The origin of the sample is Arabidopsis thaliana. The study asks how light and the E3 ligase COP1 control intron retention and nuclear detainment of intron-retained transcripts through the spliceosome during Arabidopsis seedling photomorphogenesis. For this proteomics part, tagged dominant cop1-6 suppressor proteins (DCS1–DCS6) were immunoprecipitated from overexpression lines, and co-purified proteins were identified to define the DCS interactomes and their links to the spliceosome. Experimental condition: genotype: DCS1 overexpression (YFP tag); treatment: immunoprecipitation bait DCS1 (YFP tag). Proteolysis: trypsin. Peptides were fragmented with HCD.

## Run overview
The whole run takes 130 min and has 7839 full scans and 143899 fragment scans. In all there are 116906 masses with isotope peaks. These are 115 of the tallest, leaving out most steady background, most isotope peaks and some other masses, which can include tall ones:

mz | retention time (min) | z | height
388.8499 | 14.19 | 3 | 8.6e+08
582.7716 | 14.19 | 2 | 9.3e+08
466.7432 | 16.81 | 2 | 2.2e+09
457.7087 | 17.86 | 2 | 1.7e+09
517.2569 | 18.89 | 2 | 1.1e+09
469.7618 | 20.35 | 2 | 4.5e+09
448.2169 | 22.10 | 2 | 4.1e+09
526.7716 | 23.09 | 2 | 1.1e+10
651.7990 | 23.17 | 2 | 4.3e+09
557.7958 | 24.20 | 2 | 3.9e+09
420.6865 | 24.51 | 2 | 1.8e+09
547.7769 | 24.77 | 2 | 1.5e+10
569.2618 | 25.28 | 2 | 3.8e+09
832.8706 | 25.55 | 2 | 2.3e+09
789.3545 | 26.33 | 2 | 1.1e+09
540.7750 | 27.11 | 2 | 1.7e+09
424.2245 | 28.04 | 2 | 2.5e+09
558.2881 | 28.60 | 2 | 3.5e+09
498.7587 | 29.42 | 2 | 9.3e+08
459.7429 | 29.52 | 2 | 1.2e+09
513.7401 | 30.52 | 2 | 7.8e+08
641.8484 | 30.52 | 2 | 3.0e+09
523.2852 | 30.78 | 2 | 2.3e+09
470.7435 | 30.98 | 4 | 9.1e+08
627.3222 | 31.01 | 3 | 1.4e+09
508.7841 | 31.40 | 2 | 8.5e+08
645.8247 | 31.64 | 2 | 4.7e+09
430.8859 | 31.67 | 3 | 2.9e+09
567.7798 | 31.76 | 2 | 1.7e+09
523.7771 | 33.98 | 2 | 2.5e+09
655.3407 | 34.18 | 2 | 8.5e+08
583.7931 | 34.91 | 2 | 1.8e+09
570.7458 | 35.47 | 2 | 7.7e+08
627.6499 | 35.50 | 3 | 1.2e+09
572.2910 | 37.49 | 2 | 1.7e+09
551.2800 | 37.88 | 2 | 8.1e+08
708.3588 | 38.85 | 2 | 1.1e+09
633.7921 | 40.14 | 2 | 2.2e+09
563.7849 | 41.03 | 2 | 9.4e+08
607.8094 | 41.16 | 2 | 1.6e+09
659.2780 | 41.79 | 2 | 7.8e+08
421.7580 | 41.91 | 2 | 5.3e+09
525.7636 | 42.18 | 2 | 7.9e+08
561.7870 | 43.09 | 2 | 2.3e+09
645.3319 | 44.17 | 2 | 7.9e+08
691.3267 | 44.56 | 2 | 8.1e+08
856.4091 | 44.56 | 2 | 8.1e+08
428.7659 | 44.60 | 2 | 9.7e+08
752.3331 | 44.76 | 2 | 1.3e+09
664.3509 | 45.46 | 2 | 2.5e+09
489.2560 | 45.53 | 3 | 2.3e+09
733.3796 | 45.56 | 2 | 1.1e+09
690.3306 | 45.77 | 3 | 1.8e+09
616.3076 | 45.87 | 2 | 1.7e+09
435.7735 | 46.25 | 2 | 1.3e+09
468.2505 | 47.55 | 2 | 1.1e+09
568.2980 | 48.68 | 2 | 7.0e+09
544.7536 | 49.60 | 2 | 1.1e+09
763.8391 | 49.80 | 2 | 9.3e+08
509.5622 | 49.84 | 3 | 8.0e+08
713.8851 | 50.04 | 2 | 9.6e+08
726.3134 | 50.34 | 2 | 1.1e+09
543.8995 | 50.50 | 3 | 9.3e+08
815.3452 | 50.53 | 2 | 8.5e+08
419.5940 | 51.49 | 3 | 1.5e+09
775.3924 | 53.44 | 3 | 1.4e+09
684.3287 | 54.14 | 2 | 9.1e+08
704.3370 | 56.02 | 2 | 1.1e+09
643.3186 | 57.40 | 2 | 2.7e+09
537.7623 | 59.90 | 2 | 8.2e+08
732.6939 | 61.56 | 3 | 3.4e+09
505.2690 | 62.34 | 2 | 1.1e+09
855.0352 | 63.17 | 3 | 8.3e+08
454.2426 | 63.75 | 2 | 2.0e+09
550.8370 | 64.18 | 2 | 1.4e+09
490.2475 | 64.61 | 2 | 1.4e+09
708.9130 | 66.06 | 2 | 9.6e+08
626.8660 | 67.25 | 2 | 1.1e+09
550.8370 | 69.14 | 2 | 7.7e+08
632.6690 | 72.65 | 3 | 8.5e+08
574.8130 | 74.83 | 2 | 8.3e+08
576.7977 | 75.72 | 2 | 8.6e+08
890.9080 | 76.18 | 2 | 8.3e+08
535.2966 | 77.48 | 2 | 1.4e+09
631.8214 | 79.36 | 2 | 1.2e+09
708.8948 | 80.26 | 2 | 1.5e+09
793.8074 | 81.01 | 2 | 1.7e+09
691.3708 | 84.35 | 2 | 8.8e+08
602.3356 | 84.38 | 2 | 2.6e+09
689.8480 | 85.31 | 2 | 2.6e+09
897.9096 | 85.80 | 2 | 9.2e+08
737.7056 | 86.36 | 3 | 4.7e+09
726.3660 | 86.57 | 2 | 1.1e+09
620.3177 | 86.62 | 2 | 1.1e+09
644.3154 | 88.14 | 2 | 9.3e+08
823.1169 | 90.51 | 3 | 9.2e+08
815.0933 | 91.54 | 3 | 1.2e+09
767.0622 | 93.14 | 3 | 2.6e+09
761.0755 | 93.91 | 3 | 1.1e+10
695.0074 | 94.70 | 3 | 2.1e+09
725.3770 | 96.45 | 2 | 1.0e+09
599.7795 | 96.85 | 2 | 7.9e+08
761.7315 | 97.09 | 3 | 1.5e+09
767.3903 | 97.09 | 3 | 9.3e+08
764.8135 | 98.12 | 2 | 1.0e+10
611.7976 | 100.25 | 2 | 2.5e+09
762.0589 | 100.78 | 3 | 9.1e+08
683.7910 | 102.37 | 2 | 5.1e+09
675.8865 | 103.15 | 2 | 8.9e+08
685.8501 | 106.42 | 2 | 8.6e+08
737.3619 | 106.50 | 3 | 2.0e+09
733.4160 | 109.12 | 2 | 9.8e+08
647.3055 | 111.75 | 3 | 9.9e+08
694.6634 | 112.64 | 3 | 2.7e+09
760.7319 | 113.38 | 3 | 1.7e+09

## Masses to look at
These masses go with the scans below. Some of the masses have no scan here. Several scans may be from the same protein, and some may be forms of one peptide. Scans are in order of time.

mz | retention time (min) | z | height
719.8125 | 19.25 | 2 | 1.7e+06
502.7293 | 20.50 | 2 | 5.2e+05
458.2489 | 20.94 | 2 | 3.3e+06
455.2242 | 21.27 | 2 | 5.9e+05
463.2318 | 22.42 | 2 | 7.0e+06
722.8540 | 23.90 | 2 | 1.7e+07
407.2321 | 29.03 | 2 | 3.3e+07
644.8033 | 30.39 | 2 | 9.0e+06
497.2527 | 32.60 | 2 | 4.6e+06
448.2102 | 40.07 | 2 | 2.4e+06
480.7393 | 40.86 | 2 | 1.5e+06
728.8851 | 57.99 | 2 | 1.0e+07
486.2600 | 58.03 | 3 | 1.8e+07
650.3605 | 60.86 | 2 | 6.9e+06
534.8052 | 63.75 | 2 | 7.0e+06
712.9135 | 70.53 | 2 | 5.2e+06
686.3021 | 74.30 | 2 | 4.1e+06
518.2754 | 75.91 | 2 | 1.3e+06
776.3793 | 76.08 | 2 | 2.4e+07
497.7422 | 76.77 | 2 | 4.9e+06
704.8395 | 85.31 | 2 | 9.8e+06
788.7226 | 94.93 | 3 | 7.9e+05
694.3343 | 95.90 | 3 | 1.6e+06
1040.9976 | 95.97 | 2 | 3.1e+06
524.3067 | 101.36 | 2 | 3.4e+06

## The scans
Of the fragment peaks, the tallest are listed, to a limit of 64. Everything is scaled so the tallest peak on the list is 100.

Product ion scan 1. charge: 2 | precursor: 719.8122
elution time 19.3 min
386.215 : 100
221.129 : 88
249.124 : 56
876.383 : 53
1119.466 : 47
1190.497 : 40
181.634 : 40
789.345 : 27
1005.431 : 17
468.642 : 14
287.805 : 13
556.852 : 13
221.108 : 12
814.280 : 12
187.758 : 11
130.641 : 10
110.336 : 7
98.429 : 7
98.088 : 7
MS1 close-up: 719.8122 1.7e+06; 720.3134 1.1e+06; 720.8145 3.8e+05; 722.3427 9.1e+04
Peak labels: 221.13 = a2, 249.12 = b2, 386.22 = y3, 789.35 = y7, 876.38 = y8, 1005.43 = y9, 1119.47 = y10, 1190.50 = y11
Hits:
1. TFANESSNSDPNR [confident, 99%]
Protein: Transcription initiation factor IIB-1 (TFIIB1, P48512)

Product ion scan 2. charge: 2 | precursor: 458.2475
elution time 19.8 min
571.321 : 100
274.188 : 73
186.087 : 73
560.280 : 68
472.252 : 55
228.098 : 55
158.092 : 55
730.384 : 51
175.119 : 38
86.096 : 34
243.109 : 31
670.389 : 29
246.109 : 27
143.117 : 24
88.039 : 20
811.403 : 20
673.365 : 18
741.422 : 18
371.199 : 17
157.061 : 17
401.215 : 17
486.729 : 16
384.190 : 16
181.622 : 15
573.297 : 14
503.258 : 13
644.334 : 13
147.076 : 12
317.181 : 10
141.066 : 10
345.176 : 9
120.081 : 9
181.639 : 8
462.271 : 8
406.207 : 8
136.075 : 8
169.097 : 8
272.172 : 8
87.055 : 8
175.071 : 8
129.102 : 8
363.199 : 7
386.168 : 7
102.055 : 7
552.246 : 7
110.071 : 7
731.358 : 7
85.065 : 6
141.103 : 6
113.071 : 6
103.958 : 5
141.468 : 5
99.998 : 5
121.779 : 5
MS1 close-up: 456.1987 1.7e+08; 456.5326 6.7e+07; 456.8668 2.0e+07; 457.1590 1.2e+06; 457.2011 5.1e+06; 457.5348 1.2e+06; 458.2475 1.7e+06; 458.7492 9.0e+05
Peak labels: 102.06 = Imm-E, 141.10 = int AP-CO, 147.08 = a2, 157.06 = b2-H2O, 158.09 = y1-NH3, 169.10 = int AP, 175.07 = b2, 175.12 = y1, 228.10 = b3-H2O, 246.11 = b3, 317.18 = a4, 345.18 = b4, 384.19 = y3-NH3, 401.22 = y3, 472.25 = y4, 571.32 = y5, 670.39 = y6, 741.42 = y7
Hits:
1. SSAVVAPER [confident, 99%]
Protein: Large ribosomal subunit protein uL15c (RPL15, P25873)

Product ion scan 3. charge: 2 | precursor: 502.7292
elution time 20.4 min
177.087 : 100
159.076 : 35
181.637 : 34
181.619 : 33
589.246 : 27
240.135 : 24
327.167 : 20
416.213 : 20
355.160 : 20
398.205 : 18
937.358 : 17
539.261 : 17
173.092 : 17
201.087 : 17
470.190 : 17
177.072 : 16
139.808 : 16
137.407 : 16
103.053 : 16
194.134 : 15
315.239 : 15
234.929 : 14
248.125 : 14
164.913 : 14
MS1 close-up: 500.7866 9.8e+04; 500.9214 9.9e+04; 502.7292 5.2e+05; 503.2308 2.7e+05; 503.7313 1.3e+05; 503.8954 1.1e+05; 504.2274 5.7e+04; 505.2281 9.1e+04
Peak labels: 159.08 = y2-H2O, 173.09 = a2, 177.09 = y2, 201.09 = b2, 240.14 = int PAA, 248.13 = y3, 327.17 = int PAAS, 355.16 = b4-H2O, 398.21 = y5-H2O, 416.21 = y5, 589.25 = b6
Hits:
1. EAATSEPAASA [fairly confident, 85%]
Protein: Large ribosomal subunit protein uL15c (RPL15, P25873)

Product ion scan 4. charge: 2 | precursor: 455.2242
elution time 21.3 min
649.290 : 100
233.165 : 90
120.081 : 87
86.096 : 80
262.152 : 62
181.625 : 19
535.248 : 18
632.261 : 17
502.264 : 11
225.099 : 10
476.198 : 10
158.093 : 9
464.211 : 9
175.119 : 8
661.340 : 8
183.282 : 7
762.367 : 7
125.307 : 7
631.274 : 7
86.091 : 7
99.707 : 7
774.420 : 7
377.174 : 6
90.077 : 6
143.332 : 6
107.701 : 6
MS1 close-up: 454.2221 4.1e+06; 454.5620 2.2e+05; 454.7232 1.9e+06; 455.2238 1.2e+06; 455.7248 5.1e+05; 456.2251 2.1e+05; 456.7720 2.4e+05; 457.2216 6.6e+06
Peak labels: 86.10 = Imm-L/I, 120.08 = Imm-F, 158.09 = y1-NH3, 175.12 = y1, 233.17 = a2, 262.15 = y2, 377.17 = y3, 464.21 = y4, 535.25 = y5, 631.27 = b6-NH3, 632.26 = y6-NH3, 649.29 = y6, 762.37 = y7
Hits:
1. FINASDSR [confident, 99%]
Protein: Cysteine desulfurase 1, chloroplastic (NFS2, Q93WX6)

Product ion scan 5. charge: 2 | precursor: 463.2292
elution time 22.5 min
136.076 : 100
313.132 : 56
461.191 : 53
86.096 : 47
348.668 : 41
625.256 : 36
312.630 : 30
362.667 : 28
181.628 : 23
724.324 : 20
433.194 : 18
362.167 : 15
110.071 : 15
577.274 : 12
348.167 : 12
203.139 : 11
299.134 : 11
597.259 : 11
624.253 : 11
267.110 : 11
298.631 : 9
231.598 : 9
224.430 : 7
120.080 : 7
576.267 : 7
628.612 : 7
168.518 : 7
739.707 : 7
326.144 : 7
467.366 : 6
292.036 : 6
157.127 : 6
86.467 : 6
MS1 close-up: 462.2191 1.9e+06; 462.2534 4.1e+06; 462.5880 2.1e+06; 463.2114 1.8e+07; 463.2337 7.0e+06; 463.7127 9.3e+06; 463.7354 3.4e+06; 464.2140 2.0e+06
Peak labels: 86.10 = Imm-L/I, 110.07 = Imm-H, 136.08 = Imm-Y, 203.14 = y2, 267.11 = b2, 312.63 = b5++, 362.17 = b6++, 433.19 = a4, 461.19 = b4, 624.25 = b5
Hits:
1. HEGHYVIA [fairly confident, 85%]
Protein: GDP-mannose 3,5-epimerase (At5g28840, Q93VR3)

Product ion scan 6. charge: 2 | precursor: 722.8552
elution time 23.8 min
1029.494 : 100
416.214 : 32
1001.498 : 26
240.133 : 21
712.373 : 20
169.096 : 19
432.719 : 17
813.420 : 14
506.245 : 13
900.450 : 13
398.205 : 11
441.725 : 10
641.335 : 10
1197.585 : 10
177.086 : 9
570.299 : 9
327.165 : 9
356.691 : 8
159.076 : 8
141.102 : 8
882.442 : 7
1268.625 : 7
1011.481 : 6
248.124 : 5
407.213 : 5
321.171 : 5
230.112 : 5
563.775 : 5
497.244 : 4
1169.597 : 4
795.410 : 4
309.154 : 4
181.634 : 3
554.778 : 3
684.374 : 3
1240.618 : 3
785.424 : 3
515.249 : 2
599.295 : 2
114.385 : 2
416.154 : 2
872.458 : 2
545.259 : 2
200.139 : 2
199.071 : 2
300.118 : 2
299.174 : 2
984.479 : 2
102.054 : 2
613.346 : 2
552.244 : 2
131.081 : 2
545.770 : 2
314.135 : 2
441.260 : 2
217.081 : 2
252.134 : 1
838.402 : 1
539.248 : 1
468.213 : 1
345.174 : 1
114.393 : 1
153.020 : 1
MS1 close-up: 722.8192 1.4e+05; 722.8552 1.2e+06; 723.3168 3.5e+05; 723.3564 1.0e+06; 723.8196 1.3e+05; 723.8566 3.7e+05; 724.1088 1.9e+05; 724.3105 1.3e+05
Relative to scan 3, this peptide measures about 440.25 Da heavier. The peaks in common include that scan's y2, y3 and y5. Shifted by that mass: scan 3's b2 to 641.34 (b7 here), b6 to 1029.49 (b11 here).
Peak labels: 102.05 = Imm-E, 141.10 = int PA-CO, 159.08 = y2-H2O, 169.10 = int PA, 177.09 = y2, 199.07 = int SE-H2O, 217.08 = int SE, 230.11 = y3-H2O, 240.13 = int PAA, 248.12 = y3, 314.14 = int SEP, 327.17 = int PAAS, 356.69 = b8++, 398.21 = y5-H2O, 407.21 = b9++, 416.21 = y5, 441.26 = b5, 441.73 = b10-H2O++, 506.25 = b11-H2O++, 515.25 = b11++, 545.26 = y6, 563.78 = b12++, 570.30 = b6, 599.30 = b13++, 641.34 = b7, 684.37 = a8, 712.37 = b8, 785.42 = a9, 795.41 = b9-H2O, 813.42 = b9, 872.46 = a10, 882.44 = b10-H2O, 900.45 = b10, 1001.50 = a11, 1011.48 = b11-H2O, 1029.49 = b11, 1197.59 = b13, 1240.62 = a14, 1268.63 = b14
Hits:
1. RAAAAEAATSEPAASA [confident, 99%]
Protein: Large ribosomal subunit protein uL15c (RPL15, P25873)

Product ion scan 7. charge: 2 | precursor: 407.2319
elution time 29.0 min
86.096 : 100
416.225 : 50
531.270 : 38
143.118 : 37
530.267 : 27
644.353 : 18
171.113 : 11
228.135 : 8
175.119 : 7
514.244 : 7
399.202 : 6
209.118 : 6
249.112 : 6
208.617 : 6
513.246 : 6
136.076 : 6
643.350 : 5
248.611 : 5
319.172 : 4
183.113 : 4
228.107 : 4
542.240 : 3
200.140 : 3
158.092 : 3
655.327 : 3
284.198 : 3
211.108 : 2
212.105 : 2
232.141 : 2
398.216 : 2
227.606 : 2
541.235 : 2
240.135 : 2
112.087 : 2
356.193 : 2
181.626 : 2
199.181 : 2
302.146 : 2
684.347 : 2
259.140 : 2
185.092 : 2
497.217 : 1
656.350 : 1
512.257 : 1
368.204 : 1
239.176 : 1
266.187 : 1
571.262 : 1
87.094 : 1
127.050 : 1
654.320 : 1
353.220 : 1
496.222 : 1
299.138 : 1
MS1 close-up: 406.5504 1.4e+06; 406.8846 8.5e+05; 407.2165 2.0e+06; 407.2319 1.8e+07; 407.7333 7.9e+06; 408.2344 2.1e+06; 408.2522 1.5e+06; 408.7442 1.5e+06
Peak labels: 86.10 = Imm-L/I, 112.09 = Imm-R-NH3, 143.12 = a2, 158.09 = y1-NH3, 171.11 = b2, 175.12 = y1, 185.09 = int PS, 200.14 = int IN-CO, 208.62 = y4++, 212.11 = int NP, 228.14 = int IN, 232.14 = y2, 266.19 = b3-H2O, 284.20 = b3, 302.15 = y3-NH3, 319.17 = y3, 398.22 = y4-H2O, 399.20 = y4-NH3, 416.23 = y4, 512.26 = y5-H2O, 513.25 = y5-NH3, 530.27 = y5, 643.35 = y6
Hits:
1. GLINPSGR [confident, 99%]
Protein: Large ribosomal subunit protein uL15c (RPL15, P25873)

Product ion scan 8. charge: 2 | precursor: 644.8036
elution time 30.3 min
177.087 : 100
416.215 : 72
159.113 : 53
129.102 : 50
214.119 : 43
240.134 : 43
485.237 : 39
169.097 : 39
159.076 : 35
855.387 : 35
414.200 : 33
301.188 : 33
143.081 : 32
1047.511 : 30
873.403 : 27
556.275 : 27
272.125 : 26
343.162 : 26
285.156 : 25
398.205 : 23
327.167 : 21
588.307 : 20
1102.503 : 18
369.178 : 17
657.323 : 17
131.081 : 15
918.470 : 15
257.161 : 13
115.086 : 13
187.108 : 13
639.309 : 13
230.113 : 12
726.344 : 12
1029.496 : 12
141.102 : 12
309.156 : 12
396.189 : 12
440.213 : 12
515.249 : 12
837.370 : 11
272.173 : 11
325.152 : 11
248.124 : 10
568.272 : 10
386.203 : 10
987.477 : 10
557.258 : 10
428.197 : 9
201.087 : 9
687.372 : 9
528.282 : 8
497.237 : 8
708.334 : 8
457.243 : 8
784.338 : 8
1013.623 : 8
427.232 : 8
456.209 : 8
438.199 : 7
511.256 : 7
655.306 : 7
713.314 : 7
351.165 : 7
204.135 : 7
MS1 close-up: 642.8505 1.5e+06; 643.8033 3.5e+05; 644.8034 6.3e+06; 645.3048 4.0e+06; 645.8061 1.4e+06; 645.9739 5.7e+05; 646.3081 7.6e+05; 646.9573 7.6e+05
Against scan 6, the neutral mass is about 156.10 Da lighter. The peaks in common include scan 6's y2, y3 and y5. Shifted by that mass: scan 6's b5 to 285.16 (b4 here), b6 to 414.20 (b5 here), b7 to 485.24 (b6 here), b8 to 556.28 (b7 here), b9 to 657.32 (b8 here).
Peak labels: 115.09 = a2, 141.10 = int PA-CO, 143.08 = b2, 159.08 = y2-H2O, 169.10 = int PA, 177.09 = y2, 201.09 = int AE, 214.12 = b3, 230.11 = y3-H2O, 240.13 = int PAA, 248.12 = y3, 257.16 = a4, 272.13 = int AAE, 285.16 = b4, 327.17 = int PAAS, 343.16 = int AAAE, 369.18 = int EPAA, 386.20 = a5, 396.19 = b5-H2O, 398.21 = y5-H2O, 414.20 = b5, 416.22 = y5, 457.24 = a6, 485.24 = b6, 528.28 = a7, 556.28 = b7, 639.31 = b8-H2O, 657.32 = b8, 726.34 = b9-H2O, 855.39 = b10-H2O, 873.40 = b10
Hits:
1. AAAAEAATSEPAASA [confident, 99%]
Protein: Large ribosomal subunit protein uL15c (RPL15, P25873)
Probable second peptide in the scan: SVDGGGESADLPGK (2+), giving 187.11 = b2, 204.14 = y2, 301.19 = y3, 687.37 = y7, 987.48 = y11, 1102.50 = y12

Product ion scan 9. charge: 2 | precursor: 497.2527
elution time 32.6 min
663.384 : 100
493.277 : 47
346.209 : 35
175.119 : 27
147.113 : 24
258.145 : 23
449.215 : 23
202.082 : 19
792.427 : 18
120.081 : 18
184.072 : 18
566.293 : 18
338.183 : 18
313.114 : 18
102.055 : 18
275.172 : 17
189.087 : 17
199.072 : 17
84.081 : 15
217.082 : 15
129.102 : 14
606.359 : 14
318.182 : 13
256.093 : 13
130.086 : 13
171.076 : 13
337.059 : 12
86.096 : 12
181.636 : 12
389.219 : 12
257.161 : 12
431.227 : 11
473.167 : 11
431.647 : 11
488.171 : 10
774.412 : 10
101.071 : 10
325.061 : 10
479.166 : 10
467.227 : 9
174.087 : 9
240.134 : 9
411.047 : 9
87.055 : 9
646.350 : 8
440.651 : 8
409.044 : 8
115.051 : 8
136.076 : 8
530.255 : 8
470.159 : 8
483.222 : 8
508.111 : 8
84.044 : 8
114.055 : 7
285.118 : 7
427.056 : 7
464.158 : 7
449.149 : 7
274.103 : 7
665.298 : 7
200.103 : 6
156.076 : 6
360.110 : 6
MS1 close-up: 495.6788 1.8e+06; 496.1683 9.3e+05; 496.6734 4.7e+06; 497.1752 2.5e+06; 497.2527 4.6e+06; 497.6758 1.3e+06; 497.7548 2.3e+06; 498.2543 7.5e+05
Peak labels: 84.04 = Imm-E-H2O, 84.08 = Imm-K-NH3, 86.10 = Imm-L/I, 87.06 = a2, 101.07 = Imm-Q, 102.06 = Imm-E, 115.05 = b2, 120.08 = Imm-F, 129.10 = y1-H2O, 130.09 = y1-NH3, 147.11 = y1, 174.09 = a3, 184.07 = b3-H2O, 189.09 = int SE-CO, 199.07 = int SE-H2O, 200.10 = int AQ, 202.08 = b3, 217.08 = int SE, 256.09 = int GSE-H2O, 257.16 = y2-H2O, 258.15 = y2-NH3, 274.10 = int GSE, 275.17 = y2, 313.11 = b4-H2O, 318.18 = int GLF, 346.21 = y3, 389.22 = int GLFA, 431.23 = y8-H2O++, 483.22 = b6-H2O, 493.28 = y4, 606.36 = y5, 646.35 = y6-NH3, 663.38 = y6, 774.41 = y7-H2O, 792.43 = y7
Hits:
1. GGSEGLFAQK [confident, 99%]
Protein: Pyrophosphate--fructose 6-phosphate 1-phosphotransferase subunit alpha 1 (PFP-ALPHA1, Q9SYP2) (or a close relative)

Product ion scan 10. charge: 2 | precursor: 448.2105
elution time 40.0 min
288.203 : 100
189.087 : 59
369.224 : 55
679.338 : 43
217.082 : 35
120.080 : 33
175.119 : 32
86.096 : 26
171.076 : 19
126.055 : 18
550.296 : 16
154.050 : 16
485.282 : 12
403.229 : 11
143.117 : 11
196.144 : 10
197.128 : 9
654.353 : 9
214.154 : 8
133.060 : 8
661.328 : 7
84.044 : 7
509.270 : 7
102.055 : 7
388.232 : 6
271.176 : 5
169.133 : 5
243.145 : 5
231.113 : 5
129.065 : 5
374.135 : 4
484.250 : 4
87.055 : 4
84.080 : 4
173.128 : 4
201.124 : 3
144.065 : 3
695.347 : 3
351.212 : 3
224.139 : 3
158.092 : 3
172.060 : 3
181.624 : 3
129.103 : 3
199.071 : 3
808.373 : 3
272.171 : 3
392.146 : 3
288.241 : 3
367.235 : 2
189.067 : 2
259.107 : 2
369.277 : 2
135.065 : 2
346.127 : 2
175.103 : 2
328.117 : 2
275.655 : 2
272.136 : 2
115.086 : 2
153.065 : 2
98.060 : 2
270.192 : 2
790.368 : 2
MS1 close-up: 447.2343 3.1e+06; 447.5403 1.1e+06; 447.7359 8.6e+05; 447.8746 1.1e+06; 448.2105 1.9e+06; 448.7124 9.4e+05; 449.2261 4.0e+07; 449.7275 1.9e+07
Peak labels: 84.04 = Imm-E-H2O, 86.10 = Imm-L/I, 102.06 = Imm-E, 120.08 = Imm-F, 158.09 = y1-NH3, 175.12 = y1, 189.09 = a2, 199.07 = b2-H2O, 217.08 = b2, 270.19 = y2-H2O, 271.18 = y2-NH3, 275.66 = y4++, 288.20 = y2, 328.12 = b3-H2O, 346.13 = b3, 374.14 = int EFD-H2O, 392.15 = int EFD, 403.23 = y3, 550.30 = y4, 661.33 = y5-H2O, 679.34 = y5, 790.37 = y6-H2O, 808.37 = y6
Hits:
1. SEEFDIR [confident, 99%]
Protein: Transcription initiation factor IIB-1 (TFIIB1, P48512) (or a close relative)

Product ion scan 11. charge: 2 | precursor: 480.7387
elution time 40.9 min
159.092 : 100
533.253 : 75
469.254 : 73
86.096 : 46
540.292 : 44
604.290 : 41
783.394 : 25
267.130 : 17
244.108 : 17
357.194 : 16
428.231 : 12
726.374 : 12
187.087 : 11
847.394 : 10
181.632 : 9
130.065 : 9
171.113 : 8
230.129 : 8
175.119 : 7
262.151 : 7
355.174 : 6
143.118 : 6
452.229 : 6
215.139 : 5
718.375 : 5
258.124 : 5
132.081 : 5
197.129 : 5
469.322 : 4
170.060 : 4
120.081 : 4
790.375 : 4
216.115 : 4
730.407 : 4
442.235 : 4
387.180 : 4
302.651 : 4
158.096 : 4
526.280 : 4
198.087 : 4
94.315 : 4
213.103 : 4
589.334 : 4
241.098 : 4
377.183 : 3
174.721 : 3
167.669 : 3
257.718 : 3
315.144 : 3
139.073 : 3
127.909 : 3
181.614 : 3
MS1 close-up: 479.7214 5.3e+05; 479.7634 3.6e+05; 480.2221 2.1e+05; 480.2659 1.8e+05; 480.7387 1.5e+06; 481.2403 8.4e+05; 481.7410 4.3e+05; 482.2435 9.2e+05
Peak labels: 86.10 = Imm-L/I, 143.12 = a2, 159.09 = Imm-W, 171.11 = b2, 175.12 = y1, 216.12 = int GW-CO, 230.13 = int WA-CO, 244.11 = int GW, 258.12 = int WA, 267.13 = y4++, 302.65 = y5++, 315.14 = int GWA, 357.19 = b3, 387.18 = y6-NH3++, 428.23 = b4, 469.25 = y4-CH4SO, 533.25 = y4, 540.29 = y5-CH4SO, 604.29 = y5, 726.37 = y6-CH4SO, 783.39 = y7-CH4SO, 790.38 = y6, 847.39 = y7
Hits:
1. LGWAPNM[Oxidation]R [confident, 98%]
Protein: GDP-mannose 3,5-epimerase (At5g28840, Q93VR3)

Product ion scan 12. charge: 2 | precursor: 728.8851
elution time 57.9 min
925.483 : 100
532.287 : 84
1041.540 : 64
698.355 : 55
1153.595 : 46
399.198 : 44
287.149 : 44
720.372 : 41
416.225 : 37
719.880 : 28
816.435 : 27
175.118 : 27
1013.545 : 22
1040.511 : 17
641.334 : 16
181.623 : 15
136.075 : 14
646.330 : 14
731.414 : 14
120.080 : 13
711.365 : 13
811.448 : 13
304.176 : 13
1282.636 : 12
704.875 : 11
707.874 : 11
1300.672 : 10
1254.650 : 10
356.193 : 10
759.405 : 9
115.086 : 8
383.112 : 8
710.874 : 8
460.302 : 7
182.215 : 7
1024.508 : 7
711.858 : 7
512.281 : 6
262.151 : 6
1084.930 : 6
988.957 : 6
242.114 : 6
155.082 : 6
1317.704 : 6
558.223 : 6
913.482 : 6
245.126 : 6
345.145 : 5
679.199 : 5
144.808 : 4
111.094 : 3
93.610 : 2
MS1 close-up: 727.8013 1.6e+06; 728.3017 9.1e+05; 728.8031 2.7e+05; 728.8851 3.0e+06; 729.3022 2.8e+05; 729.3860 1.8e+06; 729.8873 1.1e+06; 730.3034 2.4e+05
Peak labels: 120.08 = Imm-F, 155.08 = int GP, 175.12 = y1, 242.11 = int PGS, 245.13 = y2-NH3, 262.15 = y2, 287.15 = b2-NH3, 304.18 = b2, 399.20 = y4-NH3, 416.23 = y4, 532.29 = b4, 641.33 = y6, 646.33 = b5, 698.36 = y7, 719.88 = precursor-H2O++, 720.37 = precursor-NH3++, 811.45 = y8, 816.44 = b7, 913.48 = b8, 925.48 = y9, 1013.55 = a9, 1040.51 = y10, 1041.54 = b9, 1153.60 = y11
Hits:
1. FRLDNLGPQPGSR [confident, 99%]
Protein: Large ribosomal subunit protein uL15c (RPL15, P25873)

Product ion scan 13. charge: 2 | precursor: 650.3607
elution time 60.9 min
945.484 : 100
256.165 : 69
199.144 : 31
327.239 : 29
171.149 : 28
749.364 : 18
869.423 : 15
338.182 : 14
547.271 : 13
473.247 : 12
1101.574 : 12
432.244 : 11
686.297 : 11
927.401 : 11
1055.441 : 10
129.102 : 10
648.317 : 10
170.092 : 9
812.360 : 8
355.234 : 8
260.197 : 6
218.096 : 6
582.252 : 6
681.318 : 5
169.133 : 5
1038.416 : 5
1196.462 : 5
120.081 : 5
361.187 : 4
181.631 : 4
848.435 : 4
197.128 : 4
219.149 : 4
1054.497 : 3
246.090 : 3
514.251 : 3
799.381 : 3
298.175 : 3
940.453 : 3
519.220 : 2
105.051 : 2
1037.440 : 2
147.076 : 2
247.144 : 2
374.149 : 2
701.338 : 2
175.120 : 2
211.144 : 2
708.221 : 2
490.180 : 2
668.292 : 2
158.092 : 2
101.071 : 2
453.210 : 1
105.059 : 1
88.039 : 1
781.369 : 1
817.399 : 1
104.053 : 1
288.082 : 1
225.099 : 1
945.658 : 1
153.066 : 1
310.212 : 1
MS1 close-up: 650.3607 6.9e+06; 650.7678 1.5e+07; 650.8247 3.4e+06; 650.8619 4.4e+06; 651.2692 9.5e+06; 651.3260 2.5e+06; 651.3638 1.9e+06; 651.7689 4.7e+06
Peak labels: 88.04 = Imm-D, 129.10 = y1-H2O, 169.13 = int VP-CO, 171.15 = a2, 197.13 = int VP, 199.14 = b2, 256.17 = b3, 260.20 = y2, 288.08 = int N[Deamidated]GD, 298.18 = int PVT, 327.24 = a4, 355.23 = b4, 432.24 = y4, 473.25 = y9++, 514.25 = int PVTTN[Deamidated], 547.27 = y5, 648.32 = y6, 749.36 = y7, 848.44 = y8, 945.48 = y9, 1101.57 = y11
Hits:
1. VVGVPVTTN[Deamidated]GDLK [confident, 99%]
Protein: Pyrophosphate--fructose 6-phosphate 1-phosphotransferase subunit alpha 1 (PFP-ALPHA1, Q9SYP2)

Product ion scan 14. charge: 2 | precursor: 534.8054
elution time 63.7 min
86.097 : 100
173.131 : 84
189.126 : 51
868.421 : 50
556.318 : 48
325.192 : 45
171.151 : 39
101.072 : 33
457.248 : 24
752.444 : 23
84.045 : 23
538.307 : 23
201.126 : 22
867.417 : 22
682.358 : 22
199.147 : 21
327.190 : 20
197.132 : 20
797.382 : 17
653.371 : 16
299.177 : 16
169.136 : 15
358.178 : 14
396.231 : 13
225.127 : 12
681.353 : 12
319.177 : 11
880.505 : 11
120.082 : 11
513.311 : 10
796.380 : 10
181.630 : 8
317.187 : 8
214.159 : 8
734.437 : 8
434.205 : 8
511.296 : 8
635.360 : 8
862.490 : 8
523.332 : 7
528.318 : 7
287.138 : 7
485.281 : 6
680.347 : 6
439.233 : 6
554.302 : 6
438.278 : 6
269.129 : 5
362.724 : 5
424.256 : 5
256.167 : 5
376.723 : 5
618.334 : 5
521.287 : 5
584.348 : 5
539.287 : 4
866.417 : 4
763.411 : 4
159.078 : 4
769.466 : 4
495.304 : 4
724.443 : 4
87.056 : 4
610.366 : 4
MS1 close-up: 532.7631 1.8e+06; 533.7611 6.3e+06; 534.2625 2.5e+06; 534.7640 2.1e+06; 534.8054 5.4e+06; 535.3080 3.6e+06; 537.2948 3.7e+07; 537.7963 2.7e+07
Peak labels: 84.05 = Imm-Q-NH3, 86.10 = Imm-L/I, 101.07 = Imm-Q, 171.15 = a2, 189.13 = y2, 199.15 = b2, 256.17 = b3, 269.13 = int GTQ-H2O, 287.14 = int GTQ, 299.18 = y3-H2O, 317.19 = y3, 325.19 = int PVQ, 358.18 = int GTQA, 396.23 = int QAPV, 438.28 = int PVQL, 485.28 = b5, 513.31 = y5, 528.32 = a6, 538.31 = b6-H2O, 539.29 = b6-NH3, 556.32 = b6, 584.35 = y6, 635.36 = b7-H2O, 653.37 = b7, 724.44 = a8, 734.44 = b8-H2O, 752.44 = b8, 862.49 = b9-H2O, 880.51 = b9
Hits:
1. VVGTQAPVQLG [confident, 99%]
Protein: GDP-mannose 3,5-epimerase (At5g28840, Q93VR3)

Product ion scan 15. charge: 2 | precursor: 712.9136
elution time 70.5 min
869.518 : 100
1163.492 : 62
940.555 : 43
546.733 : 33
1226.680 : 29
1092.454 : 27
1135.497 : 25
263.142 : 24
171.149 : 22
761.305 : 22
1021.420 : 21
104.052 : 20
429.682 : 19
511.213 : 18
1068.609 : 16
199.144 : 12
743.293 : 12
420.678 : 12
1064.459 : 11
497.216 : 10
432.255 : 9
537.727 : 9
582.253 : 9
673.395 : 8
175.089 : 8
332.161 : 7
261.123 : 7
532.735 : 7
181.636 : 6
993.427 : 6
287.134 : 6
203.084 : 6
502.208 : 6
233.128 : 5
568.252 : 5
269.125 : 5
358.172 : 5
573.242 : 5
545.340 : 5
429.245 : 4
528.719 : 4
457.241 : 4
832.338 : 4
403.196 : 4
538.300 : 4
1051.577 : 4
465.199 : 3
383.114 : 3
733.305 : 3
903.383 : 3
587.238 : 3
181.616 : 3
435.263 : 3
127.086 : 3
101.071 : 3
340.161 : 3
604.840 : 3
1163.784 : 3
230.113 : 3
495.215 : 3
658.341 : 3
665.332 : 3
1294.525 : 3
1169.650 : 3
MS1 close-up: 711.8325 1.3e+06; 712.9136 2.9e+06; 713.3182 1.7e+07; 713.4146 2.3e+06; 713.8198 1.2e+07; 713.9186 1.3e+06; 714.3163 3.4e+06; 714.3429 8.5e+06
Against scan 14, the neutral mass is about 356.22 Da heavier. Recurring here: scan 14's b2. Moved by the same mass: that scan's y2 to 545.34 (y5 here), y3 to 673.40 (y6 here), y5 to 869.52 (y8 here), y6 to 940.56 (y9 here).
Peak labels: 101.07 = Imm-Q, 171.15 = a2, 199.14 = b2, 269.13 = int GTQ-H2O, 287.13 = int GTQ, 358.17 = int GTQA, 432.26 = y4, 435.26 = y8++, 538.30 = b6-H2O, 545.34 = y5, 604.84 = y12-H2O++, 673.40 = y6, 869.52 = y8, 940.56 = y9, 1051.58 = y10-NH3, 1068.61 = y10, 1169.65 = y11, 1226.68 = y12
Hits:
1. VVGTQAPVQLGSLR [confident, 99%]
Protein: GDP-mannose 3,5-epimerase (At5g28840, Q93VR3)

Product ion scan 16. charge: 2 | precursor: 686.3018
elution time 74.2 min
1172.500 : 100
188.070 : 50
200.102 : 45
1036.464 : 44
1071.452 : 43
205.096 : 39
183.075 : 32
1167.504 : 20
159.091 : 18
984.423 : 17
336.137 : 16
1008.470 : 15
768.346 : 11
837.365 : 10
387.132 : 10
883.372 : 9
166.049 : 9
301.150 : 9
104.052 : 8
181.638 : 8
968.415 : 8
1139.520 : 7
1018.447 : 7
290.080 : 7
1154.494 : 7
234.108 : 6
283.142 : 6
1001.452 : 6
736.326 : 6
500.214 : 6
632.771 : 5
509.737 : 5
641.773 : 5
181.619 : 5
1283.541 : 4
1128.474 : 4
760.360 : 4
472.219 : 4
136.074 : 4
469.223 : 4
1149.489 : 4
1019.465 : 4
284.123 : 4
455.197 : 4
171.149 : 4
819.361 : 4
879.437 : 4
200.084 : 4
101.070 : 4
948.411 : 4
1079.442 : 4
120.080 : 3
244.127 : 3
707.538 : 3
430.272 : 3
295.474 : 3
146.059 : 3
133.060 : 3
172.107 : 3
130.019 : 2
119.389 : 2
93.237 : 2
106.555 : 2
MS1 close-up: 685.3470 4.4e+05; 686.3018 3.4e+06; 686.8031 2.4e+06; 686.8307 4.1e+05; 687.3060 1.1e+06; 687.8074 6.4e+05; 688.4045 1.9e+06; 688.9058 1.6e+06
Peak labels: 101.07 = Imm-Q, 104.05 = Imm-M, 120.08 = Imm-F, 159.09 = Imm-W, 172.11 = a2, 183.08 = b2-NH3, 200.10 = b2, 205.10 = y1, 283.14 = b3-H2O, 284.12 = b3-NH3, 301.15 = b3, 336.14 = y2, 641.77 = y10-H2O++, 760.36 = b7, 768.35 = y5, 883.37 = y6, 984.42 = y7, 1008.47 = a9, 1018.45 = b9-H2O, 1036.46 = b9, 1071.45 = y8, 1149.49 = b10-H2O, 1154.49 = y9-H2O, 1167.50 = b10, 1172.50 = y9, 1283.54 = y10-NH3
Hits:
1. AQTSTDRFEMW [confident, 99%]
Protein: GDP-mannose 3,5-epimerase (At5g28840, Q93VR3)

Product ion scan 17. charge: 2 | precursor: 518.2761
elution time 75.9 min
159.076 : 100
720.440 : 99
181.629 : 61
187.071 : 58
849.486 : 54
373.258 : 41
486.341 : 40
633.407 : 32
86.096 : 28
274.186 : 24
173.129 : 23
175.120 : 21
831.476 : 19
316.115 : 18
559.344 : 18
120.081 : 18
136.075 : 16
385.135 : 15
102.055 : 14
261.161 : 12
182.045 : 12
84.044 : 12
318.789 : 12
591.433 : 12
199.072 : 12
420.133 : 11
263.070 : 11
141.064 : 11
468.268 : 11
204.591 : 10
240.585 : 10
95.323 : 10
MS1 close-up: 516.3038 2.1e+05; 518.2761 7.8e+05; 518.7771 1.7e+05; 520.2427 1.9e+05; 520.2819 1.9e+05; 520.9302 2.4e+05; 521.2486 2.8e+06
Peak labels: 84.04 = Imm-E-H2O, 86.10 = Imm-L/I, 102.06 = Imm-E, 120.08 = Imm-F, 159.08 = a2, 175.12 = y1, 187.07 = b2, 261.16 = int FL, 274.19 = y2, 316.12 = b3, 373.26 = y3, 385.14 = b4-H2O, 486.34 = y4, 633.41 = y5, 720.44 = y6, 831.48 = y7-H2O, 849.49 = y7
Hits:
1. DAESFLVVR [confident, 99%]
Protein: Uncharacterized protein (AXX17_At2g33170, A0A178W094)

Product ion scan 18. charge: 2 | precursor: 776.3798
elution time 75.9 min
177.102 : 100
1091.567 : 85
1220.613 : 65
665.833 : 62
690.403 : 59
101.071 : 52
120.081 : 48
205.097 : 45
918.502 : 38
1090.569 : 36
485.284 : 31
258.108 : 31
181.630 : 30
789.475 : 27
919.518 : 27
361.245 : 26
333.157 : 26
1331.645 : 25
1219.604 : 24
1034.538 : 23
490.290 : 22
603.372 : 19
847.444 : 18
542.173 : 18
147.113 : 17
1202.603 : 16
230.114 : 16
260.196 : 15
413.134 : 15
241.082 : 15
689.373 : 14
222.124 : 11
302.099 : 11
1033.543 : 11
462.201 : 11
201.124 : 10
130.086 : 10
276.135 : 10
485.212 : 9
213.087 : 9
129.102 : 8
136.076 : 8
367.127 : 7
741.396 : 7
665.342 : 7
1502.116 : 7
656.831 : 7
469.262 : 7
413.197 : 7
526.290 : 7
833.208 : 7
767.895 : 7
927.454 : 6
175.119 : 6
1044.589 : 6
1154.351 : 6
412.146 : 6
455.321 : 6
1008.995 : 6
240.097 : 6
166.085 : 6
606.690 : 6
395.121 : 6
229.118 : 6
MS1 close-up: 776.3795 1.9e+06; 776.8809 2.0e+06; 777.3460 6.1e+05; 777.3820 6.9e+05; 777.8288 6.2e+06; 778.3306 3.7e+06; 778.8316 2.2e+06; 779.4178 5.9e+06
Peak labels: 101.07 = Imm-Q, 120.08 = Imm-F, 129.10 = y1-H2O, 130.09 = y1-NH3, 147.11 = y1, 177.10 = a2, 201.12 = int SL, 205.10 = b2, 229.12 = int EV, 230.11 = int QE-CO, 240.10 = int QE-H2O, 258.11 = int QE, 260.20 = y2, 276.14 = int FQ, 302.10 = int EGD, 333.16 = b3, 361.25 = y3, 462.20 = b4, 490.29 = y4, 603.37 = y5, 665.34 = y12-H2O++, 665.83 = y12-NH3++, 690.40 = y6, 789.48 = y7, 918.50 = y8, 1033.54 = y9, 1090.57 = y10, 1219.60 = y11
Hits:
1. GFQEGDEVSLETLK [confident, 99%]
Protein: Large ribosomal subunit protein uL15c (RPL15, P25873)

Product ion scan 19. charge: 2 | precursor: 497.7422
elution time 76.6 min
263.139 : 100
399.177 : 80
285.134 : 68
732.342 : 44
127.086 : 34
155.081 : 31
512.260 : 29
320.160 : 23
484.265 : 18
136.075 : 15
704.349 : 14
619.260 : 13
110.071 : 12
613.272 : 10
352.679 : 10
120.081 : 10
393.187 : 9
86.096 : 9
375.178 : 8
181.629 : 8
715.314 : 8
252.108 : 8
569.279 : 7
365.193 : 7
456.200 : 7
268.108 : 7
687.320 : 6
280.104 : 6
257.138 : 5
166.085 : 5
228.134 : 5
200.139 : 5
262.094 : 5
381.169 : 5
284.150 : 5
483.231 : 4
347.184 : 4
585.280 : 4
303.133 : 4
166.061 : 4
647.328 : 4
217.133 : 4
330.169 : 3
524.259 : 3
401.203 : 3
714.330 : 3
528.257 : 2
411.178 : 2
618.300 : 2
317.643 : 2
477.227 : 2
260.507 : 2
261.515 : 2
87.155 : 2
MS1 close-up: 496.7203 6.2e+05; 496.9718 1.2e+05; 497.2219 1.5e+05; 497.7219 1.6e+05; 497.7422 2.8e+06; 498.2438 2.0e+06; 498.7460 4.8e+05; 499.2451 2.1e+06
Peak labels: 86.10 = Imm-L/I, 110.07 = Imm-H, 120.08 = Imm-F, 127.09 = int GP-CO, 136.08 = Imm-Y, 155.08 = int GP, 166.09 = y1, 200.14 = int NI-CO, 228.13 = int NI, 252.11 = int HN, 257.14 = a2, 263.14 = y2, 285.13 = b2, 320.16 = y3, 365.19 = int HNI, 381.17 = b3-H2O, 399.18 = b3, 484.27 = a4, 512.26 = b4, 528.26 = int HNIY, 704.35 = a6, 714.33 = b6-H2O, 715.31 = b6-NH3, 732.34 = b6
Hits:
1. FHNIYGPF [confident, 99%]
Protein: GDP-mannose 3,5-epimerase (At5g28840, Q93VR3)

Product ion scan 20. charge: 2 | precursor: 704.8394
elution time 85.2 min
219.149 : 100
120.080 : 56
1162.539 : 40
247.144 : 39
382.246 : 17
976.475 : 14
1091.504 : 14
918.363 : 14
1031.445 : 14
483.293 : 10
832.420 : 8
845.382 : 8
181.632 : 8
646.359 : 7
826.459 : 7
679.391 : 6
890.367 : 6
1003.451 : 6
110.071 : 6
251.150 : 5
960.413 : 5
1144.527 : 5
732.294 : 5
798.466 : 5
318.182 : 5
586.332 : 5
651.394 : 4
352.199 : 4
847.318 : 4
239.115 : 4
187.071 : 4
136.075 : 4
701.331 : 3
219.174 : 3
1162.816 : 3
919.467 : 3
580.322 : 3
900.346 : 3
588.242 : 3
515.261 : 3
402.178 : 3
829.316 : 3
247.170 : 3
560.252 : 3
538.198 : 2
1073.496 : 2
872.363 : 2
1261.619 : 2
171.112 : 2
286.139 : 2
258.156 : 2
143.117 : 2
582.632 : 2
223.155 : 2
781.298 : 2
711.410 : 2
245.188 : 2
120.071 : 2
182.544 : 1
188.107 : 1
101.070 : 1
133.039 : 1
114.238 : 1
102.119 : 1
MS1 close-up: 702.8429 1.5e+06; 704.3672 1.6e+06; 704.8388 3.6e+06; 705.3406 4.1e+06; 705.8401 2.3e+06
Peak labels: 110.07 = Imm-H, 120.08 = Imm-F, 136.08 = Imm-Y, 143.12 = int VA-CO, 171.11 = int VA, 187.07 = int AD, 219.15 = a2, 223.16 = int HL-CO, 239.12 = int TH, 245.19 = y2, 247.14 = b2, 251.15 = int HL, 286.14 = int VAD, 318.18 = b3, 352.20 = int THL, 382.25 = y3, 402.18 = int YTH, 483.29 = y4, 515.26 = int YTHL, 646.36 = y5, 832.42 = y7, 976.48 = y9, 1073.50 = y10-H2O, 1091.50 = y10, 1144.53 = y11-H2O, 1162.54 = y11, 1261.62 = y12
Hits:
1. FVADGSGEYTHLL [confident, 99%]
Protein: Peroxiredoxin-2B (PRXIIB, Q9XEX2) (or a close relative)

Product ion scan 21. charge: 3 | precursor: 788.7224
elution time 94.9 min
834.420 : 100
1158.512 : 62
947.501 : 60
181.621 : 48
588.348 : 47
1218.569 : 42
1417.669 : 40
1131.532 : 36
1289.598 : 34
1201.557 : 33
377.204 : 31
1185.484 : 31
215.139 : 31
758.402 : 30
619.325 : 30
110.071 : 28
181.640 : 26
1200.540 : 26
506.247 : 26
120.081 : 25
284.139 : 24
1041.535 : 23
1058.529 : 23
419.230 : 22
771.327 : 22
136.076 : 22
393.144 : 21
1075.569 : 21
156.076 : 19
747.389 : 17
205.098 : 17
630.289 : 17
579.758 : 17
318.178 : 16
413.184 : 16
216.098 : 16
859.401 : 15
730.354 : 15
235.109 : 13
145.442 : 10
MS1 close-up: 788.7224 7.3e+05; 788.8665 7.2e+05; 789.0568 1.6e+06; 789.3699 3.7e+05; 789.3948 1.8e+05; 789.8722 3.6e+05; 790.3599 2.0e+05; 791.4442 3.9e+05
Peak labels: 110.07 = Imm-H, 216.10 = int SQ, 377.20 = y3, 506.25 = y4, 588.35 = b5, 619.33 = y5, 730.35 = y6-NH3, 747.39 = y6, 834.42 = y7, 947.50 = y8, 1058.53 = y9-NH3, 1075.57 = y9, 1131.53 = b10, 1200.54 = b11-H2O, 1201.56 = b11-NH3, 1218.57 = b11, 1289.60 = b12, 1417.67 = b13
Hits:
1. [Gln->pyro-Glu]-QLLLHPESDDSAQLSQIETEK [confident, 99%]
Protein: Pyrophosphate--fructose 6-phosphate 1-phosphotransferase subunit alpha 1 (PFP-ALPHA1, Q9SYP2) (or a close relative)

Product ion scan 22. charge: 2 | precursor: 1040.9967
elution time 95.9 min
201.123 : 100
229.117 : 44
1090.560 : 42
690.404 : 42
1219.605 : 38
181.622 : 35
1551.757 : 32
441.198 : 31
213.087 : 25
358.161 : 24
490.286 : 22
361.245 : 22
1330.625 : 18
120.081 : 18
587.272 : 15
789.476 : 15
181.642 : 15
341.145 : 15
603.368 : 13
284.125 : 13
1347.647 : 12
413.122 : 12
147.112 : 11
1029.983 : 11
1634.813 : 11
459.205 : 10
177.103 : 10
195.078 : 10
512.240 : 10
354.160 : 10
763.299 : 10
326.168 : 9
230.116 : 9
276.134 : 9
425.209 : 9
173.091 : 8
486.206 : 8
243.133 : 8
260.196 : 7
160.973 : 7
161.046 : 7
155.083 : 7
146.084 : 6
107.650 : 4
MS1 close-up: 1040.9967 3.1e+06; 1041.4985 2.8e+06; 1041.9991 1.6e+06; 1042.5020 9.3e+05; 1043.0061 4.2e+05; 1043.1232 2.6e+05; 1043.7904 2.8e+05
Compared with scan 18, the neutral mass is about 529.23 Da heavier. Recurring here: that scan's y2, y3, y4, y5, y6, y7, y10 and y11.
Peak labels: 120.08 = Imm-F, 147.11 = y1, 155.08 = int TA-H2O, 173.09 = int TA, 201.12 = a2, 229.12 = b2, 243.13 = int IE, 260.20 = y2, 276.13 = int FQ, 358.16 = b3, 361.25 = y3, 441.20 = b4-H2O, 459.21 = b4, 490.29 = y4, 512.24 = b5-H2O, 587.27 = b6, 603.37 = y5, 690.40 = y6, 789.48 = y7, 1090.56 = y10, 1219.61 = y11, 1330.63 = y12-NH3, 1347.65 = y12, 1551.76 = y14
Hits:
1. DIETAGFQEGDEVSLETLK [confident, 99%]
Protein: Large ribosomal subunit protein uL15c (RPL15, P25873)

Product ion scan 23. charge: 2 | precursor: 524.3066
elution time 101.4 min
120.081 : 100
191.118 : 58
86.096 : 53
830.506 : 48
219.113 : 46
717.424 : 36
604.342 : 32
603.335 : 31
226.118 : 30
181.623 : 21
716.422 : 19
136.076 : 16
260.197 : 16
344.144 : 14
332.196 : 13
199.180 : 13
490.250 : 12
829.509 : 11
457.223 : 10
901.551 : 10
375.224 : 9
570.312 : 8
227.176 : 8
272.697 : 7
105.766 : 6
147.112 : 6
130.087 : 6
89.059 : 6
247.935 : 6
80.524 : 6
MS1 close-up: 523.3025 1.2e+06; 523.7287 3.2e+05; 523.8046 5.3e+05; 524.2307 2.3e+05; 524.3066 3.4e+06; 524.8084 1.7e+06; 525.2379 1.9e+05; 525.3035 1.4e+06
Peak labels: 86.10 = Imm-L/I, 120.08 = Imm-F, 130.09 = y1-NH3, 147.11 = y1, 191.12 = a2, 199.18 = int LL-CO, 219.11 = b2, 227.18 = int LL, 260.20 = y2, 332.20 = b3, 344.14 = int LDD, 375.22 = y3, 490.25 = y4, 603.34 = y5, 716.42 = y6, 829.51 = y7
Hits:
1. FALLLDDLK [confident, 99%]
Protein: Peroxiredoxin-2B (PRXIIB, Q9XEX2)

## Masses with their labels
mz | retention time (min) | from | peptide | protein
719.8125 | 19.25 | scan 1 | TFANESSNSDPNR | TFIIB1
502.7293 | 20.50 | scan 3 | EAATSEPAASA | RPL15
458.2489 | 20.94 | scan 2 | SSAVVAPER | RPL15
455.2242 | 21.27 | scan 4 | FINASDSR | NFS2
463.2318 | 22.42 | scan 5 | HEGHYVIA | At5g28840
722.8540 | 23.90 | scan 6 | RAAAAEAATSEPAASA | RPL15
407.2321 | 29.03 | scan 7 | GLINPSGR | RPL15
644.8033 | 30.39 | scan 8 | AAAAEAATSEPAASA | RPL15
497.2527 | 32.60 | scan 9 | GGSEGLFAQK | PFP-ALPHA1 (or a close relative)
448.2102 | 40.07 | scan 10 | SEEFDIR | TFIIB1 (or a close relative)
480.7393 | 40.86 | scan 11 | LGWAPNM[Oxidation]R | At5g28840
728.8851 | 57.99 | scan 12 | FRLDNLGPQPGSR | RPL15
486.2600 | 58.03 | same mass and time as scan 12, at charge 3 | FRLDNLGPQPGSR | RPL15
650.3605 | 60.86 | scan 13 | VVGVPVTTN[Deamidated]GDLK | PFP-ALPHA1
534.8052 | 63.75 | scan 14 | VVGTQAPVQLG | At5g28840
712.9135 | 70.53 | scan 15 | VVGTQAPVQLGSLR | At5g28840
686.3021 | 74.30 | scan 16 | AQTSTDRFEMW | At5g28840
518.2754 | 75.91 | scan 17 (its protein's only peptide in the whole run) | DAESFLVVR | Uncharacterized protein (A0A178W094) (rests on one peptide)
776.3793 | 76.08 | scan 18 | GFQEGDEVSLETLK | RPL15
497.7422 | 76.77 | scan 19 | FHNIYGPF | At5g28840
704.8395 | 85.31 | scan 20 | FVADGSGEYTHLL | PRXIIB (or a close relative)
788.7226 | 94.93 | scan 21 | [Gln->pyro-Glu]-QLLLHPESDDSAQLSQIETEK | PFP-ALPHA1 (or a close relative)
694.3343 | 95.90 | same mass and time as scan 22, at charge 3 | DIETAGFQEGDEVSLETLK | RPL15
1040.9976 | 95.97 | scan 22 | DIETAGFQEGDEVSLETLK | RPL15
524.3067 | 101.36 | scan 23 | FALLLDDLK | PRXIIB

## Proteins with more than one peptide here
- Scans 1 and 10: 2 peptides of Transcription initiation factor IIB-1 (TFIIB1, P48512). These scans cover residues 46-58 and 237-243 of its 312 residues. 1 of the peptides could also come from a close relative.
- Scans 2, 3, 6, 7, 8, 12, 18 and 22: 8 peptides of Large ribosomal subunit protein uL15c (RPL15, P25873). These scans cover residues 72-93, 165-183, 186-193 and 262-277 of its 277 residues.
- Scans 5, 11, 14, 15, 16 and 19: 6 peptides of GDP-mannose 3,5-epimerase (At5g28840, Q93VR3). These scans cover residues 49-56, 201-208, 226-236, 317-324 and 358-371 of its 377 residues.
- Scans 9, 13 and 21: 3 peptides of Pyrophosphate--fructose 6-phosphate 1-phosphotransferase subunit alpha 1 (PFP-ALPHA1, Q9SYP2). These scans cover residues 126-135, 212-224 and 377-397 of its 614 residues. 2 of the peptides could also come from a close relative.
- Scans 20 and 23: 2 peptides of Peroxiredoxin-2B (PRXIIB, Q9XEX2). These scans cover residues 100-112 and 130-138 of its 162 residues. 1 of the peptides could also come from a close relative.